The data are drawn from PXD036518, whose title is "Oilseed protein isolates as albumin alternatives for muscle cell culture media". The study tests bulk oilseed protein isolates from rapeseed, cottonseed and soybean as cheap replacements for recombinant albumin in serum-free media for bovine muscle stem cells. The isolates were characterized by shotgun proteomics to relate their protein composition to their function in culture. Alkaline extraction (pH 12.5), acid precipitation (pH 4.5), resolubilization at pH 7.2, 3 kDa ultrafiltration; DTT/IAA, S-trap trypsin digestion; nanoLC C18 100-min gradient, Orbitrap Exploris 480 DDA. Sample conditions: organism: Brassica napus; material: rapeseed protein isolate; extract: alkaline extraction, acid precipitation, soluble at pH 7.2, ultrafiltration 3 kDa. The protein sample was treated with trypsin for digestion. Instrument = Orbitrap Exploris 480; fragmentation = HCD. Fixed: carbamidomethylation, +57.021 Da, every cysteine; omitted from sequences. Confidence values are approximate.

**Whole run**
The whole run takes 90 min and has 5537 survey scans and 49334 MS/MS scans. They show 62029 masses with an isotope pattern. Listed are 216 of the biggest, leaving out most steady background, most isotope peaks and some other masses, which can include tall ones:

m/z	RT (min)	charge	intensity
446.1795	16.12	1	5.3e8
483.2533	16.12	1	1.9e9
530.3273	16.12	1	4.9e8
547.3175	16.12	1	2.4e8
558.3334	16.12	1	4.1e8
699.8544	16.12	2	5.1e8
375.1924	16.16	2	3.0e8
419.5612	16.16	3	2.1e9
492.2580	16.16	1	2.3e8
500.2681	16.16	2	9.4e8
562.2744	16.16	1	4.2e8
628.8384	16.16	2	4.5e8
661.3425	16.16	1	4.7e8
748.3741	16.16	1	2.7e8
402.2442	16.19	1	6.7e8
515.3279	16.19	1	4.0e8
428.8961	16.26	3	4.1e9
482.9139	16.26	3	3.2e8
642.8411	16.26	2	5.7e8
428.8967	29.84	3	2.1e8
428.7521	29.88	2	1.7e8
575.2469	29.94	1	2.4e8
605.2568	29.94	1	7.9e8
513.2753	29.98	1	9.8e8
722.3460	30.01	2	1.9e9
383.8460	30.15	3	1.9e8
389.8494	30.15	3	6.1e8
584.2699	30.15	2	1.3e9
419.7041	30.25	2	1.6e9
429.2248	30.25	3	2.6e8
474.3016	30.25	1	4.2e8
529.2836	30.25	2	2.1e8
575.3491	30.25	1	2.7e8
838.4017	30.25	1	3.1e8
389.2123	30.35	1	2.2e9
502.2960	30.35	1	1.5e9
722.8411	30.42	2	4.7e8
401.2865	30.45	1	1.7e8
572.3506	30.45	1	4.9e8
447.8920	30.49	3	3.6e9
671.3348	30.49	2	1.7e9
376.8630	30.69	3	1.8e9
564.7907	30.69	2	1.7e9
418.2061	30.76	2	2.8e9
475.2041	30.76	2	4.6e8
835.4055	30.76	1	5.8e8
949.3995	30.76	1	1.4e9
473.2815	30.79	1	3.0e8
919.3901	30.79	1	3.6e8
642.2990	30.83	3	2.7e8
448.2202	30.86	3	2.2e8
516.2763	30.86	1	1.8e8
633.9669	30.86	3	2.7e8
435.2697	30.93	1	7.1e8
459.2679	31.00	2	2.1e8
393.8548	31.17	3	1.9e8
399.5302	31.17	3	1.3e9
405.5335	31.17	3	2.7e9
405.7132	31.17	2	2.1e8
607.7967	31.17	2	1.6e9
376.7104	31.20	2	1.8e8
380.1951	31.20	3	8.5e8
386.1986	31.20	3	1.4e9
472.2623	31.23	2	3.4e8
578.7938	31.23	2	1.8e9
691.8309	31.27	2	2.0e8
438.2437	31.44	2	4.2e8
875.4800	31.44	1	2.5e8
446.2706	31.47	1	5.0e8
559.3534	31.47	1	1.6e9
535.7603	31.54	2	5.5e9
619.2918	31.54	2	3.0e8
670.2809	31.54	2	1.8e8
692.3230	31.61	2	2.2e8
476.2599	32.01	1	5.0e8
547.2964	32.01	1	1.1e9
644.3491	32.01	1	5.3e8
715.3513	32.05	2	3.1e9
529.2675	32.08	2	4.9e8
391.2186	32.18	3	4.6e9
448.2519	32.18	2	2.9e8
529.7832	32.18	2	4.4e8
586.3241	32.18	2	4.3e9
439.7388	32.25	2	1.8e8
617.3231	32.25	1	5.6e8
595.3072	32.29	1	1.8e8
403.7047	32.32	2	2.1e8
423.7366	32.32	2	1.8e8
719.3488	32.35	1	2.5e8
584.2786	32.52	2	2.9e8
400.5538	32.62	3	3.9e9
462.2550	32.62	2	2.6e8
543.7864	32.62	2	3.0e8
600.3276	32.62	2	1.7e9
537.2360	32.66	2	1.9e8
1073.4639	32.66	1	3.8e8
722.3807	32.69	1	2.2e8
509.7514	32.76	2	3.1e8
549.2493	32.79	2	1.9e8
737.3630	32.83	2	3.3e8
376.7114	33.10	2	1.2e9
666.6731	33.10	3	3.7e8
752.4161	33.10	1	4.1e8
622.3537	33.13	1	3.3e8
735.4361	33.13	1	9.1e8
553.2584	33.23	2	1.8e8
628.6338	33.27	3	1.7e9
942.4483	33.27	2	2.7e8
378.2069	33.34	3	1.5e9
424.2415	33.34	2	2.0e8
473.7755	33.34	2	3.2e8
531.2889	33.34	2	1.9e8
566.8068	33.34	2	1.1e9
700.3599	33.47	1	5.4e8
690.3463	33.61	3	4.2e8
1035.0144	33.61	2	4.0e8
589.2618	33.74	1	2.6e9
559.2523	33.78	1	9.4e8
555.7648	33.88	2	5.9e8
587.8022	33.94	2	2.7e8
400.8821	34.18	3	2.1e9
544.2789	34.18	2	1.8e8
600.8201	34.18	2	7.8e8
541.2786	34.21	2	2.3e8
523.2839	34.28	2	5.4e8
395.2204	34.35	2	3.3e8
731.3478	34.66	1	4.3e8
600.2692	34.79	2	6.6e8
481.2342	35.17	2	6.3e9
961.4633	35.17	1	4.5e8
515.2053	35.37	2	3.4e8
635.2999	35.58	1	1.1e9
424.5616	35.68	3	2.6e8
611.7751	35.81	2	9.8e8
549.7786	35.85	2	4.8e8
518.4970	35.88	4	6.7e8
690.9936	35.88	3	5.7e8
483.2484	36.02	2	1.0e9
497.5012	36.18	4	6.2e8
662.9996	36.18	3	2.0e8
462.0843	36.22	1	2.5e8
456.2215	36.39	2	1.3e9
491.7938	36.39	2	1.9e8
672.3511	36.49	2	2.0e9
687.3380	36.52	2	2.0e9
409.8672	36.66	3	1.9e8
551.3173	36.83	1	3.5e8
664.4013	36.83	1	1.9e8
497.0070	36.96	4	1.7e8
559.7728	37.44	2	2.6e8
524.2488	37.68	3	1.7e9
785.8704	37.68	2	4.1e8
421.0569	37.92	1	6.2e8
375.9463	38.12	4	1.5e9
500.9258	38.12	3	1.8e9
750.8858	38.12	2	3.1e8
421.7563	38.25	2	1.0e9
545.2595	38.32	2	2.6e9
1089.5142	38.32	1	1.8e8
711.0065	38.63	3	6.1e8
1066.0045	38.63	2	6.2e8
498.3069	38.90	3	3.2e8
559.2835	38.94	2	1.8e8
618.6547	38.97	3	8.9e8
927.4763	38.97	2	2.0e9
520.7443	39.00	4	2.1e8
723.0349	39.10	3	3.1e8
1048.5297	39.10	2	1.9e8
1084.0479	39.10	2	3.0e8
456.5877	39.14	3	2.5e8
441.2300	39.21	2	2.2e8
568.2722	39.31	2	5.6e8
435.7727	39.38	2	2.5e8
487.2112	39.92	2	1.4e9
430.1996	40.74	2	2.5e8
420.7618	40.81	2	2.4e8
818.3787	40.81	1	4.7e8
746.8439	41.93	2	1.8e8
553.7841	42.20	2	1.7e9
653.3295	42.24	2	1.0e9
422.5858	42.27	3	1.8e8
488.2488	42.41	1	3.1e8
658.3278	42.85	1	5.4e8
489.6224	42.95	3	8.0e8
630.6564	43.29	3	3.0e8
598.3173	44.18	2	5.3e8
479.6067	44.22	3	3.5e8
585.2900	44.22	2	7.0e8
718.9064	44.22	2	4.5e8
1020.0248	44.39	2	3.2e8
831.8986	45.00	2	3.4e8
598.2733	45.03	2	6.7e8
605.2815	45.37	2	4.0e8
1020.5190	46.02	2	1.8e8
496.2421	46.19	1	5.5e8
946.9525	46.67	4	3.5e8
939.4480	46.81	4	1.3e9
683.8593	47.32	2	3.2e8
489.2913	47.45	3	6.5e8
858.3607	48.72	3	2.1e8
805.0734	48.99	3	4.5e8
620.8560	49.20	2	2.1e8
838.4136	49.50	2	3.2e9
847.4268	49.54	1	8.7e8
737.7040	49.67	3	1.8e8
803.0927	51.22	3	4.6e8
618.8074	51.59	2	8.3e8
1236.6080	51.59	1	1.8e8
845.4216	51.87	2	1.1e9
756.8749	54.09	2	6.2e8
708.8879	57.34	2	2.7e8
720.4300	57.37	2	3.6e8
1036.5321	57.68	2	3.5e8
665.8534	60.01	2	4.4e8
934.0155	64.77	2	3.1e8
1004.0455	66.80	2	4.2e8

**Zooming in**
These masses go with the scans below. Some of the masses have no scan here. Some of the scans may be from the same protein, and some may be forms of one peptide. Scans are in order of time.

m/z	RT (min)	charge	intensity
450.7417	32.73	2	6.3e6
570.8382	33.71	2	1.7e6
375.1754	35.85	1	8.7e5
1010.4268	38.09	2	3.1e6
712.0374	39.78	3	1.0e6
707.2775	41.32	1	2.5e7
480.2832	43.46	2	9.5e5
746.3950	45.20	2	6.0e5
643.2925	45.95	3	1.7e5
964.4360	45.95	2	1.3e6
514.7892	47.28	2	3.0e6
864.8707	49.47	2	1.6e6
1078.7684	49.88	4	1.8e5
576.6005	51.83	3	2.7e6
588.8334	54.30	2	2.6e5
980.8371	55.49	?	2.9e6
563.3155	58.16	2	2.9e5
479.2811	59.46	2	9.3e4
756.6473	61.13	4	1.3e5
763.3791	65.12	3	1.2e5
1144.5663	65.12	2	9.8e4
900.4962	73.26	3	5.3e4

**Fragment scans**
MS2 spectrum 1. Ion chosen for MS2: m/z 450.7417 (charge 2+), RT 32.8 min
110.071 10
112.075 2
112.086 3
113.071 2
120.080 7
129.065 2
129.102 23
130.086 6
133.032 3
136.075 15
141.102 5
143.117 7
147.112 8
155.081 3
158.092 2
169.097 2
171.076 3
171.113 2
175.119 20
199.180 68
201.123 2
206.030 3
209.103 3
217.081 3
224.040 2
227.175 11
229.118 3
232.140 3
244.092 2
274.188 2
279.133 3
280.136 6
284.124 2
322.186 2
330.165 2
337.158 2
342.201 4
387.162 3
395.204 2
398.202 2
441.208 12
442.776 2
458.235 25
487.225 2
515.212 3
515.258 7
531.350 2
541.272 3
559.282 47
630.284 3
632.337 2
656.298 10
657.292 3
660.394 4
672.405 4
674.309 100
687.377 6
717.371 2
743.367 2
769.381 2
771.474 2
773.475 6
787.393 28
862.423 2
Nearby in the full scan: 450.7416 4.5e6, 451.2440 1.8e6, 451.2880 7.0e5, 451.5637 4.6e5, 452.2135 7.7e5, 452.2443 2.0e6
Candidate sequences: {"IIDTPGER": "99%"}
Fragment ions: 112.086 -> immonium R-NH3, 155.081 -> PG internal, 158.092 -> y1-NH3, 175.119 -> y1, 199.180 -> a2, 201.123 -> ID-CO internal, 217.081 -> DT internal, 227.175 -> b2, 229.118 -> ID internal, 284.124 -> PGE internal, 330.165 -> IDT internal, 342.201 -> b3, 441.208 -> y4-NH3, 458.235 -> y4, 541.272 -> y5-H2O, 559.282 -> y5, 656.298 -> y6-H2O, 674.309 -> y6, 769.381 -> y7-H2O, 787.393 -> y7

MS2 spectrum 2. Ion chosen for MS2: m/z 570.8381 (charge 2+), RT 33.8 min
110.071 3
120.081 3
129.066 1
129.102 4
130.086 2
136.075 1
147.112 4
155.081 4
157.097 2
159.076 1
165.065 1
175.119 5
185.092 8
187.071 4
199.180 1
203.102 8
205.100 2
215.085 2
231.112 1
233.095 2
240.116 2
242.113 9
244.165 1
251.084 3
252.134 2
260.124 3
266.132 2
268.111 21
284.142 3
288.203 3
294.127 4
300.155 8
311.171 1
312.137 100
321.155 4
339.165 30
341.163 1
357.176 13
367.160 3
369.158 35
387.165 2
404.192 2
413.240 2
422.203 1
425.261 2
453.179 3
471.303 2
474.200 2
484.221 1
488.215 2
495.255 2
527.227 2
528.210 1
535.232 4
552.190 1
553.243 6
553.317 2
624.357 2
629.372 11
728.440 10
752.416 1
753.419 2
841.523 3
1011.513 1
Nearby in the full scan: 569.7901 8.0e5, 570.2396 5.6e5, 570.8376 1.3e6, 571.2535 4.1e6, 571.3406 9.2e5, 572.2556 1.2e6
Candidate sequences: {"GELLVGTPAKR": "75%", "other": "25%"}
Fragment ions: 159.076 -> a2, 175.119 -> y1, 187.071 -> b2, 300.155 -> b3, 413.240 -> b4, 471.303 -> y4, 629.372 -> y6, 728.440 -> y7, 841.523 -> y8

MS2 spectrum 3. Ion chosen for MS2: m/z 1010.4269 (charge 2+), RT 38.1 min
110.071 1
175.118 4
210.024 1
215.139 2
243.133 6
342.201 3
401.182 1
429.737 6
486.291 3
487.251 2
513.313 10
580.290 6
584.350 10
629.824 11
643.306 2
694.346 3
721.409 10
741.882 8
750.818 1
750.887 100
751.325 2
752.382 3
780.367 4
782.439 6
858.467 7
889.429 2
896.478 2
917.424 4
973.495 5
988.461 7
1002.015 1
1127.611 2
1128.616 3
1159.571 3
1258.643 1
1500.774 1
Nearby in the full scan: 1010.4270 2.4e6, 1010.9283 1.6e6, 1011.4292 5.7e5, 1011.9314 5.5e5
Candidate sequences: unidentified

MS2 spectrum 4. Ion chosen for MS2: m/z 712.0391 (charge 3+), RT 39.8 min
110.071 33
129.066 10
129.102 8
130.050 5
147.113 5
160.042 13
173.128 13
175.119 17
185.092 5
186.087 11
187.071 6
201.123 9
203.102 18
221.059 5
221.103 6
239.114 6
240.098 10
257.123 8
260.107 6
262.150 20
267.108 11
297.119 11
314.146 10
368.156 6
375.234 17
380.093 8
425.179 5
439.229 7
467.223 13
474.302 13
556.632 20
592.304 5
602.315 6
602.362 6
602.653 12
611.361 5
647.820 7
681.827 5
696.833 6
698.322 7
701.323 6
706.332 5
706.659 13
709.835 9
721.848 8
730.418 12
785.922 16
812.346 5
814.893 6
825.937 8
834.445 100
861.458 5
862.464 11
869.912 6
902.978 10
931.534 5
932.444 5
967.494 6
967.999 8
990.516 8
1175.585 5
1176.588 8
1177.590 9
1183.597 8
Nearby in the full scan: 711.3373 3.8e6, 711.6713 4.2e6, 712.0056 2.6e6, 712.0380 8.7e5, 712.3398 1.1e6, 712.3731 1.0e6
Candidate sequences: unknown

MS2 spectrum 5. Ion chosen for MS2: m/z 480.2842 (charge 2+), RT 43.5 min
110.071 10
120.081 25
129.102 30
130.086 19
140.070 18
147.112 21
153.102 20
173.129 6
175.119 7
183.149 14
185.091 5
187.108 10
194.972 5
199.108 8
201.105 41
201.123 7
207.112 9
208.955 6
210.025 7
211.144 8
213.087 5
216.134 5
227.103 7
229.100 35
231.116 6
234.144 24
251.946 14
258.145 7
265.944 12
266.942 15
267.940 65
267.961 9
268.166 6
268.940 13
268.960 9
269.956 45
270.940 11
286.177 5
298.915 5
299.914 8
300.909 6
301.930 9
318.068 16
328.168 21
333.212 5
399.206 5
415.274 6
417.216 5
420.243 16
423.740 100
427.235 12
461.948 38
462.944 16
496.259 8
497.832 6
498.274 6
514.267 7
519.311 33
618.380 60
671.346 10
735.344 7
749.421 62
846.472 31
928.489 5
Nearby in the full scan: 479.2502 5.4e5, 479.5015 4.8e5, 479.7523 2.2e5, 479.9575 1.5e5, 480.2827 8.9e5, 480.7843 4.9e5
Candidate sequences: {"IPMVVSVSK": "99%"}
Fragment ions: 129.102 -> y1-H2O, 130.086 -> y1-NH3, 147.112 -> y1, 183.149 -> a2, 211.144 -> b2, 216.134 -> y2-H2O, 234.144 -> y2, 268.166 -> VVS-H2O internal, 286.177 -> VVS internal, 328.168 -> PMV internal, 333.212 -> y3, 417.216 -> MVVS internal, 420.243 -> y4, 423.740 -> y8++, 427.235 -> PMVV internal, 514.267 -> PMVVS internal, 519.311 -> y5, 618.380 -> y6, 749.421 -> y7, 846.472 -> y8

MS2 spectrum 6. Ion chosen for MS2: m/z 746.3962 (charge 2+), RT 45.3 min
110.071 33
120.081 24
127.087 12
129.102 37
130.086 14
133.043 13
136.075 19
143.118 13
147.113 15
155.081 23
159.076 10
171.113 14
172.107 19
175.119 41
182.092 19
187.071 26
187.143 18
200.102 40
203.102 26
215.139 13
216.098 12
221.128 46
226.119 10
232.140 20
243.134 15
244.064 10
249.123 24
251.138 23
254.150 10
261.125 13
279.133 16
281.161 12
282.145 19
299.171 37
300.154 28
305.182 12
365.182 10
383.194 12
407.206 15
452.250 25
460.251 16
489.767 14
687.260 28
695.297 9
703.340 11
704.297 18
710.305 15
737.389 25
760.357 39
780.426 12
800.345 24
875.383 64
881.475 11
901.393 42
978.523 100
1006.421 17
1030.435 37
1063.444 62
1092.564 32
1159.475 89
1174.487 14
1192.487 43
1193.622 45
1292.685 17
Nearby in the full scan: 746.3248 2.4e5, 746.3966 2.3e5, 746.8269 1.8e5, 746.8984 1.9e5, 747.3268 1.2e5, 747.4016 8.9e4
Candidate sequences: {"QAVTNPTNTLFGTK": "99%"}
Fragment ions: 120.081 -> immonium F, 129.102 -> y1-H2O, 130.086 -> y1-NH3, 147.113 -> y1, 172.107 -> a2, 182.092 -> b2-H2O, 200.102 -> b2, 281.161 -> b3-H2O, 282.145 -> b3-NH3, 299.171 -> b3, 305.182 -> y3, 383.194 -> b4-NH3, 452.250 -> y4, 489.767 -> y9++, 737.389 -> precursor-H2O++, 780.426 -> y7, 881.475 -> y8, 978.523 -> y9, 1092.564 -> y10, 1193.622 -> y11, 1292.685 -> y12

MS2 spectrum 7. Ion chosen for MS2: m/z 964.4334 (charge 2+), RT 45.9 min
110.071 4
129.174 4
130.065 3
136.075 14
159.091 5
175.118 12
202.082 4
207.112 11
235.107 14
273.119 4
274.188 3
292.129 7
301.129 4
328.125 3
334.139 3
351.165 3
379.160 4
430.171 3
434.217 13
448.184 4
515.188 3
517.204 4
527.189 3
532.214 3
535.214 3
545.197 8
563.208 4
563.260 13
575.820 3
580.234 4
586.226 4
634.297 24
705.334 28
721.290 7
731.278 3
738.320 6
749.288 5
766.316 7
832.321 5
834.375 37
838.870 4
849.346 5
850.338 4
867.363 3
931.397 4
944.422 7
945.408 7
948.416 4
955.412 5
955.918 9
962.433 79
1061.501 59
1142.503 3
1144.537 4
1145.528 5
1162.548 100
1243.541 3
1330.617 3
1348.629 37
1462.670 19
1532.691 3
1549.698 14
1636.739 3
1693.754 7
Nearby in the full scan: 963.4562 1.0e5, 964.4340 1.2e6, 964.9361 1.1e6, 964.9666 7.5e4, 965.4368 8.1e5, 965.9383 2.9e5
Candidate sequences: {"YAGSSNWTVQEAAECVR": "99%"}
Fragment ions: 136.075 -> immonium Y, 159.091 -> immonium W, 175.118 -> y1, 202.082 -> SN internal, 207.112 -> a2, 235.107 -> b2, 274.188 -> y2, 292.129 -> b3, 301.129 -> NW internal, 351.165 -> a4, 379.160 -> b4, 434.217 -> y3, 448.184 -> b5-H2O, 563.208 -> b6-NH3, 563.260 -> y4, 580.234 -> b6, 634.297 -> y5, 705.334 -> y6, 738.320 -> a7, 749.288 -> b7-NH3, 766.316 -> b7, 834.375 -> y7, 838.870 -> y15-NH3++, 849.346 -> b8-H2O, 850.338 -> b8-NH3, 867.363 -> b8, 944.422 -> y8-H2O, 945.408 -> y8-NH3, 948.416 -> b9-H2O, 955.918 -> precursor-NH3++, 962.433 -> y8, 1061.501 -> y9, 1144.537 -> y10-H2O, 1145.528 -> y10-NH3, 1162.548 -> y10, 1330.617 -> y11-H2O, 1348.629 -> y11, 1462.670 -> y12, 1549.698 -> y13, 1636.739 -> y14, 1693.754 -> y15

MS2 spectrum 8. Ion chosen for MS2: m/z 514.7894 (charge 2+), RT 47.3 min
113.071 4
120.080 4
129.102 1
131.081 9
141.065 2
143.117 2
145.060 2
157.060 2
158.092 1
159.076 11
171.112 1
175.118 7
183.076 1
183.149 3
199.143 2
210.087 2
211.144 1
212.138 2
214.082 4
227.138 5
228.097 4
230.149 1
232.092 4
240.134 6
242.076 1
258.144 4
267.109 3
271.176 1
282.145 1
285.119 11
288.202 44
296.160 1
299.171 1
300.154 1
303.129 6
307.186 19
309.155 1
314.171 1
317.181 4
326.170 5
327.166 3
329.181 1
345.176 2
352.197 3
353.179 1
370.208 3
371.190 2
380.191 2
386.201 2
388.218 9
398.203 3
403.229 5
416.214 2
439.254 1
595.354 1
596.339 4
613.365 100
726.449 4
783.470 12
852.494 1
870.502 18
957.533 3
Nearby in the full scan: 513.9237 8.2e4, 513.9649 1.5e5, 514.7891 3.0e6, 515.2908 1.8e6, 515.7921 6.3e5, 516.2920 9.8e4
Candidate sequences: {"ASSGLPIDLR": "99%"}
Fragment ions: 131.081 -> a2, 141.065 -> b2-H2O, 143.117 -> GL-CO internal, 145.060 -> SG internal, 158.092 -> y1-NH3, 159.076 -> b2, 171.112 -> GL internal, 175.118 -> y1, 183.149 -> LP-CO internal, 211.144 -> LP internal, 214.082 -> SSG-H2O internal, 228.097 -> b3-H2O, 232.092 -> SSG internal, 240.134 -> SGL-H2O internal, 258.144 -> SGL internal, 271.176 -> y2-NH3, 285.119 -> b4-H2O, 288.202 -> y2, 303.129 -> b4, 307.186 -> y5++, 326.170 -> PID internal, 345.176 -> SSGL internal, 386.201 -> y3-NH3, 388.218 -> a5, 398.203 -> b5-H2O, 403.229 -> y3, 416.214 -> b5, 439.254 -> LPID internal, 595.354 -> y5-H2O, 596.339 -> y5-NH3, 613.365 -> y5, 726.449 -> y6, 783.470 -> y7, 852.494 -> y8-H2O, 870.502 -> y8, 957.533 -> y9

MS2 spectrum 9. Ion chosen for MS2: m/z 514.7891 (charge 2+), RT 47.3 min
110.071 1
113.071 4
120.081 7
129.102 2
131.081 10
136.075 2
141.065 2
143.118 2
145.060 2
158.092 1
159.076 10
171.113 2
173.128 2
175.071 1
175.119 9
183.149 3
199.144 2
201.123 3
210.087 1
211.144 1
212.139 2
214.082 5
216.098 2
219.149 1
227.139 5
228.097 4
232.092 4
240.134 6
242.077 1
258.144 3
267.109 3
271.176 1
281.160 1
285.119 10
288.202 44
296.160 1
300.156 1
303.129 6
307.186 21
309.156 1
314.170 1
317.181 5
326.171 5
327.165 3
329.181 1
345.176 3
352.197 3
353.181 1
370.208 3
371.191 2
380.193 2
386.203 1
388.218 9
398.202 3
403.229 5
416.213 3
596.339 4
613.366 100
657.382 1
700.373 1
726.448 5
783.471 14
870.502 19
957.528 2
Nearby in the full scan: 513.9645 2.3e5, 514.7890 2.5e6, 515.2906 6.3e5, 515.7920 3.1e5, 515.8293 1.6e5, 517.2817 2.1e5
Same precursor as scan 8 and at about the same time. The peaks in common include that scan's y2, y3, y5, y5++, y6, y7, y8 and y9.
Candidate sequences: {"ASSGLPIDLR": "99%"}
Fragment ions: 131.081 -> a2, 141.065 -> b2-H2O, 143.118 -> GL-CO internal, 145.060 -> SG internal, 158.092 -> y1-NH3, 159.076 -> b2, 171.113 -> GL internal, 175.071 -> SS internal, 175.119 -> y1, 183.149 -> LP-CO internal, 211.144 -> LP internal, 214.082 -> SSG-H2O internal, 228.097 -> b3-H2O, 232.092 -> SSG internal, 240.134 -> SGL-H2O internal, 258.144 -> SGL internal, 271.176 -> y2-NH3, 285.119 -> b4-H2O, 288.202 -> y2, 303.129 -> b4, 307.186 -> y5++, 326.171 -> PID internal, 345.176 -> SSGL internal, 386.203 -> y3-NH3, 388.218 -> a5, 398.202 -> b5-H2O, 403.229 -> y3, 416.213 -> b5, 596.339 -> y5-NH3, 613.366 -> y5, 726.448 -> y6, 783.471 -> y7, 870.502 -> y8, 957.528 -> y9

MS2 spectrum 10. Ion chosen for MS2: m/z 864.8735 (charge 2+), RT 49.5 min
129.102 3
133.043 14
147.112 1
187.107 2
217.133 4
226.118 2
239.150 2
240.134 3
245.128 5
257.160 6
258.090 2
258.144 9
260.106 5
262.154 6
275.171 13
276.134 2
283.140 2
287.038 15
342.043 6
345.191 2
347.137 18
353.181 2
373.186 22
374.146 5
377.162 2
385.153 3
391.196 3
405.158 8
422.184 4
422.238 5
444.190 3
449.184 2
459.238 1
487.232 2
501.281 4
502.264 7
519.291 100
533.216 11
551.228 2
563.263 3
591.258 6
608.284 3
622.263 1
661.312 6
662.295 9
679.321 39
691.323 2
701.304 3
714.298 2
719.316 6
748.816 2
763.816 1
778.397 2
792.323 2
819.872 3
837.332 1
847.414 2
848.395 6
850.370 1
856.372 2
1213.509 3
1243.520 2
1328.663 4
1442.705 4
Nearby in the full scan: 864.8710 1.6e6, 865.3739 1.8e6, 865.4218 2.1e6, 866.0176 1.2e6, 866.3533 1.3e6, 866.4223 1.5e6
Candidate sequences: unidentified

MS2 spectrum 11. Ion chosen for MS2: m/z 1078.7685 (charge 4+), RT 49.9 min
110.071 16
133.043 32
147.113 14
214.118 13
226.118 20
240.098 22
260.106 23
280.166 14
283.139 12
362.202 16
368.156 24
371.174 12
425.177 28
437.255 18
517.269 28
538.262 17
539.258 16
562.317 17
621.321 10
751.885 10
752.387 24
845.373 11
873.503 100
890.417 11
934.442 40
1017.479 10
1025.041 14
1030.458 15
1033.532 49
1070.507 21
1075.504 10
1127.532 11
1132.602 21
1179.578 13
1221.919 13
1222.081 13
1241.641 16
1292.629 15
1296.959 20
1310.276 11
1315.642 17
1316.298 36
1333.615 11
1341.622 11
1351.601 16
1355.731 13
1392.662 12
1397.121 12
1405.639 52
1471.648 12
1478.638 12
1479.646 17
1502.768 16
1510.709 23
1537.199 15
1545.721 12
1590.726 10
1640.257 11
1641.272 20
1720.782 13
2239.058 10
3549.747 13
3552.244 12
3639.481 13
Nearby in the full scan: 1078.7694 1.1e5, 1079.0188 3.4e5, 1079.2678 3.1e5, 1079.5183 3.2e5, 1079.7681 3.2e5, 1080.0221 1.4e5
Candidate sequences: unknown

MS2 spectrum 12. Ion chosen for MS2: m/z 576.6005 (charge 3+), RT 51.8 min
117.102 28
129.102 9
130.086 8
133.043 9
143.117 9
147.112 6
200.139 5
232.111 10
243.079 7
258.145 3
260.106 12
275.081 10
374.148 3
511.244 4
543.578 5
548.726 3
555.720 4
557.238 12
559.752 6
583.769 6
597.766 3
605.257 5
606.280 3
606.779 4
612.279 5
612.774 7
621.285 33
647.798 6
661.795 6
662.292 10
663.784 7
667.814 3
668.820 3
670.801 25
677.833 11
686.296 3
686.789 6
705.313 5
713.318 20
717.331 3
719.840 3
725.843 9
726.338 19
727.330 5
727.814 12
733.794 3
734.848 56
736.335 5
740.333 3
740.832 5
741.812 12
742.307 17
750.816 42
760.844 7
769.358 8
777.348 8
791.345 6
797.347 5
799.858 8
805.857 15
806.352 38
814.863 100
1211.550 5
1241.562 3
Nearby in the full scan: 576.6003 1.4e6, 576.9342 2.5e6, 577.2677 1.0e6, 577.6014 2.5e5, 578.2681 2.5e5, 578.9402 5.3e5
Candidate sequences: unidentified

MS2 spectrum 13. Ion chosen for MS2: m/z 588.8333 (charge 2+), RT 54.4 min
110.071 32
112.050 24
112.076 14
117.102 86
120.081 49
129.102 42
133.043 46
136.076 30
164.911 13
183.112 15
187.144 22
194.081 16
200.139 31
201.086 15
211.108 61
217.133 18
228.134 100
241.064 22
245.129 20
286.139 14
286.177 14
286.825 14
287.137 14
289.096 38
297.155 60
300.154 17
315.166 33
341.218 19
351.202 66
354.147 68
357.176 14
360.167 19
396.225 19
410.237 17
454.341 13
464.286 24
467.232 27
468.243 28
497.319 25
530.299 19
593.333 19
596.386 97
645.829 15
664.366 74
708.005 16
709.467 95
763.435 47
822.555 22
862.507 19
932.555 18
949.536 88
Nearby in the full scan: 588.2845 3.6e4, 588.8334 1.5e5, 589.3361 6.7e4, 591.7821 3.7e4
Candidate sequences: {"VQSVVAEIFGK": "99%"}
Fragment ions: 120.081 -> immonium F, 129.102 -> y1-H2O, 200.139 -> a2, 201.086 -> AE internal, 211.108 -> b2-NH3, 228.134 -> b2, 286.177 -> SVV internal, 297.155 -> b3-H2O, 300.154 -> VAE internal, 315.166 -> b3, 351.202 -> y3, 396.225 -> b4-H2O, 464.286 -> y4, 530.299 -> y10-H2O++, 593.333 -> y5, 664.366 -> y6, 763.435 -> y7, 862.507 -> y8, 949.536 -> y9

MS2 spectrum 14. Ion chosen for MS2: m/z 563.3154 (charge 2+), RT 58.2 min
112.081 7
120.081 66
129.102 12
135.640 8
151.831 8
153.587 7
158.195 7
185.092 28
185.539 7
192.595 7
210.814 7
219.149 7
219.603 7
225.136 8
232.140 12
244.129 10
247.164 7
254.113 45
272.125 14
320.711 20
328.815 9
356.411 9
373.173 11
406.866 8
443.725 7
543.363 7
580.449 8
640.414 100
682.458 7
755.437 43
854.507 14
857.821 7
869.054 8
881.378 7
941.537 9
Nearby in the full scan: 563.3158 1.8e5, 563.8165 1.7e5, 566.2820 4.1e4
Candidate sequences: {"(ac)-AASVDPLVVGR": "99%"}
Fragment ions: 185.092 -> b2, 232.140 -> y2, 244.129 -> a3, 254.113 -> b3-H2O, 272.125 -> b3, 320.711 -> y6++, 373.173 -> ASVD internal, 543.363 -> y5, 640.414 -> y6, 755.437 -> y7, 854.507 -> y8, 941.537 -> y9

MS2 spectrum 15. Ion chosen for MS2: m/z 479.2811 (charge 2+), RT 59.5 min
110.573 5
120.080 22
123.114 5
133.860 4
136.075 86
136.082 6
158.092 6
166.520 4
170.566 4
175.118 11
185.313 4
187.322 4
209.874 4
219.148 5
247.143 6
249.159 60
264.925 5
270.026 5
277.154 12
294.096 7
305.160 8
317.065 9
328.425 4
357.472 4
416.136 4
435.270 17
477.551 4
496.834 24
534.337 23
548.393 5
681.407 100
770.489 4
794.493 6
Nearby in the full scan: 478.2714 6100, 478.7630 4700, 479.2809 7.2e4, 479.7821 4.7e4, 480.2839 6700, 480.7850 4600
Candidate sequences: {"YIFVLFR": "90%"}
Fragment ions: 120.080 -> immonium F, 136.075 -> immonium Y, 158.092 -> y1-NH3, 175.118 -> y1, 219.148 -> FV-CO internal, 247.143 -> FV internal, 249.159 -> a2, 277.154 -> b2, 305.160 -> y2-NH3, 435.270 -> y3, 534.337 -> y4, 681.407 -> y5, 794.493 -> y6

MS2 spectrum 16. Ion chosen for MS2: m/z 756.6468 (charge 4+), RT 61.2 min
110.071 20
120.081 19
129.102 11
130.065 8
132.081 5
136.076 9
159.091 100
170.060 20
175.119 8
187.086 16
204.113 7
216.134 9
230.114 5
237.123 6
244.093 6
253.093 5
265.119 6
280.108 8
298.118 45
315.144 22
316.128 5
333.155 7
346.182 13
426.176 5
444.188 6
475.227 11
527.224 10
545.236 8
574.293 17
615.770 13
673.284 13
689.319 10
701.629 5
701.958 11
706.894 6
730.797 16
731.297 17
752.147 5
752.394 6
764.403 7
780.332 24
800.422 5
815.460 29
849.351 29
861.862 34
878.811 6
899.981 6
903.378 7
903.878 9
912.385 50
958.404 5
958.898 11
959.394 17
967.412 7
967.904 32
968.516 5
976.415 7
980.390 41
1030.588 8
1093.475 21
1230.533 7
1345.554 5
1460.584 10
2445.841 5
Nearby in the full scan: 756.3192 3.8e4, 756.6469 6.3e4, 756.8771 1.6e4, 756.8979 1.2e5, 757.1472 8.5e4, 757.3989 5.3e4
Candidate sequences: {"QDFGSIDILVHSLAN(deam)GPEVSKPLLETSR": "90%"}
Fragment ions: 110.071 -> immonium H, 120.081 -> immonium F, 175.119 -> y1, 244.093 -> b2, 706.894 -> y13++, 752.147 -> precursor-H2O++++, 752.394 -> precursor-NH3++++, 764.403 -> y14++, 815.460 -> y7, 899.981 -> y17++, 968.516 -> y18++, 1030.588 -> y9

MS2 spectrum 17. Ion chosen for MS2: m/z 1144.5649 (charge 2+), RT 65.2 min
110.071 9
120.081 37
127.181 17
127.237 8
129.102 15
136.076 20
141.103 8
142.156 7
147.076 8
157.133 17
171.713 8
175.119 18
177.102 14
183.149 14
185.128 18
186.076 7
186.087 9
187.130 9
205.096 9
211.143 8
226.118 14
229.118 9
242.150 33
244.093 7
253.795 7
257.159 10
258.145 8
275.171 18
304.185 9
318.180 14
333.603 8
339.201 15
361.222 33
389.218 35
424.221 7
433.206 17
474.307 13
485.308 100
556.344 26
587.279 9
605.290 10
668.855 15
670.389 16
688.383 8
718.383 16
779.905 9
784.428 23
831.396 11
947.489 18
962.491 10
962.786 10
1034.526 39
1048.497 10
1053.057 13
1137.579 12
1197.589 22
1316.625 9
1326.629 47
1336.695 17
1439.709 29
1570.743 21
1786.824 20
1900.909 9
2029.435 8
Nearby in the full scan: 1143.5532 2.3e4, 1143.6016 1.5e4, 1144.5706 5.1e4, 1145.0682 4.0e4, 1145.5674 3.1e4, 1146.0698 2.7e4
Candidate sequences: {"AIGFIDTMIEYSYNNAPIQK": "99%"}
Fragment ions: 120.081 -> immonium F, 129.102 -> y1-H2O, 136.076 -> immonium Y, 157.133 -> a2, 177.102 -> GF-CO internal, 183.149 -> PI-CO internal, 185.128 -> b2, 186.087 -> NA internal, 205.096 -> GF internal, 211.143 -> PI internal, 229.118 -> ID internal, 242.150 -> b3, 257.159 -> y2-H2O, 258.145 -> y2-NH3, 275.171 -> y2, 318.180 -> IGF internal, 339.201 -> PIQ internal, 361.222 -> a4, 389.218 -> b4, 433.206 -> GFID internal, 485.308 -> y4, 556.344 -> y5, 670.389 -> y6, 718.383 -> b7, 784.428 -> y7, 831.396 -> b8-H2O, 947.489 -> y8, 962.491 -> b9, 1034.526 -> y9, 1197.589 -> y10, 1326.629 -> y11, 1439.709 -> y12, 1570.743 -> y13, 1786.824 -> y15

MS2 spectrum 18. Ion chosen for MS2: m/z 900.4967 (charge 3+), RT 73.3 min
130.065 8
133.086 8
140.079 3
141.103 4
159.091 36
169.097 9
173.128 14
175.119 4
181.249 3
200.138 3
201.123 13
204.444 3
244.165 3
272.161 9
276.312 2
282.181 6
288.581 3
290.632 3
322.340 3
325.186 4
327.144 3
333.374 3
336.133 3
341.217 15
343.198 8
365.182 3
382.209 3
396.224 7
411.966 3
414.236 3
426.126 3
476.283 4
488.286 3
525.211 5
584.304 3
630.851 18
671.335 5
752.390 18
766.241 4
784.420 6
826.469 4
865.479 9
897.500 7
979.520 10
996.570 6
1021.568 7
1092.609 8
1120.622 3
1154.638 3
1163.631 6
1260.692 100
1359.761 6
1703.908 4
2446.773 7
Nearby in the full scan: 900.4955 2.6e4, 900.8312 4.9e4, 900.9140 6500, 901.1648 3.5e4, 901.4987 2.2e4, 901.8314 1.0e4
Candidate sequences: {"SLAAAGAEILVGTWVPALNIFETSLR": "99%"}
Fragment ions: 141.103 -> PA-CO internal, 159.091 -> immonium W, 169.097 -> PA internal, 173.128 -> a2, 175.119 -> y1, 201.123 -> b2, 244.165 -> a3, 272.161 -> b3, 282.181 -> PAL internal, 325.186 -> b4-H2O, 341.217 -> LNI internal, 343.198 -> b4, 396.224 -> b5-H2O, 414.236 -> b5, 476.283 -> y4, 488.286 -> LNIF internal, 630.851 -> y11++, 671.335 -> b8, 752.390 -> y6, 784.420 -> b9, 865.479 -> y7, 897.500 -> b10, 979.520 -> y8, 996.570 -> b11, 1092.609 -> y9, 1154.638 -> b13, 1163.631 -> y10, 1260.692 -> y11, 1359.761 -> y12, 1703.908 -> y15

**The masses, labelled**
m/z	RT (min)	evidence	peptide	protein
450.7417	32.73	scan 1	IIDTPGER	Protein kinase domain-containing protein (A0ABQ7Y362)
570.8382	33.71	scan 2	GELLVGTPAKR (uncertain)	Heat shock 70 kDa protein, mitochondrial (A0ABQ8DPR7), if the peptide is right
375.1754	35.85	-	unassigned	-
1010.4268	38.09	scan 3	unassigned	-
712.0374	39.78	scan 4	unassigned	-
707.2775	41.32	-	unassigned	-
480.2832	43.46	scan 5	IPMVVSVSK	Protein kinase domain-containing protein (A0ABQ7Y362)
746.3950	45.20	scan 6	QAVTNPTNTLFGTK	Heat shock 70 kDa protein, mitochondrial (A0ABQ8DPR7)
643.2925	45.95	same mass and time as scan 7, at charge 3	YAGSSNWTVQEAAECVR	Enoyl-[acyl-carrier-protein] reductase [NADH], chloroplastic (P80030)
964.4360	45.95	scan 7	YAGSSNWTVQEAAECVR	Enoyl-[acyl-carrier-protein] reductase [NADH], chloroplastic (P80030)
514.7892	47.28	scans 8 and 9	ASSGLPIDLR	Enoyl-[acyl-carrier-protein] reductase [NADH], chloroplastic (P80030)
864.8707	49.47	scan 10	unassigned	-
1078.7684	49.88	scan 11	unassigned	-
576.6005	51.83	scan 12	unassigned	-
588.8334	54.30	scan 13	VQSVVAEIFGK	a variant or close relative of Heat shock 70 kDa protein, mitochondrial (A0ABQ8DPR7)
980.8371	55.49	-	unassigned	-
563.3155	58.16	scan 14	(ac)-AASVDPLVVGR	Uncharacterized protein (A0ABQ7ZC68)
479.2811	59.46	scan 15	YIFVLFR	Uncharacterized protein (A0ABQ7ZC68)
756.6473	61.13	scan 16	QDFGSIDILVHSLAN(deam)GPEVSKPLLETSR	Enoyl-[acyl-carrier-protein] reductase [NADH], chloroplastic (P80030)
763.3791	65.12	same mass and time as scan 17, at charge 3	AIGFIDTMIEYSYNNAPIQK	Enoyl-[acyl-carrier-protein] reductase [NADH], chloroplastic (P80030)
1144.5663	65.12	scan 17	AIGFIDTMIEYSYNNAPIQK	Enoyl-[acyl-carrier-protein] reductase [NADH], chloroplastic (P80030)
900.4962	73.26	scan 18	SLAAAGAEILVGTWVPALNIFETSLR	Enoyl-[acyl-carrier-protein] reductase [NADH], chloroplastic (P80030)

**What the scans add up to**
- Scans 1 and 5: 2 peptides of Protein kinase domain-containing protein (HID58_090009, A0ABQ7Y362). These scans cover residues 892-899 and 949-957 of its 1051 residues.
- Scans 6 and 13: 2 peptides of Heat shock 70 kDa protein, mitochondrial (HID58_008420, A0ABQ8DPR7) or of its close relatives. Scan 2 may belong here too.
- Scans 7, 8, 9, 16, 17 and 18: 5 peptides of Enoyl-[acyl-carrier-protein] reductase [NADH], chloroplastic (P80030). These scans cover residues 81-90, 112-137, 181-225 and 316-335 of its 385 residues.
- Scans 14 and 15: 2 peptides of Uncharacterized protein (HID58_065209, A0ABQ7ZC68). These scans cover residues 3-13 and 131-137 of its 186 residues.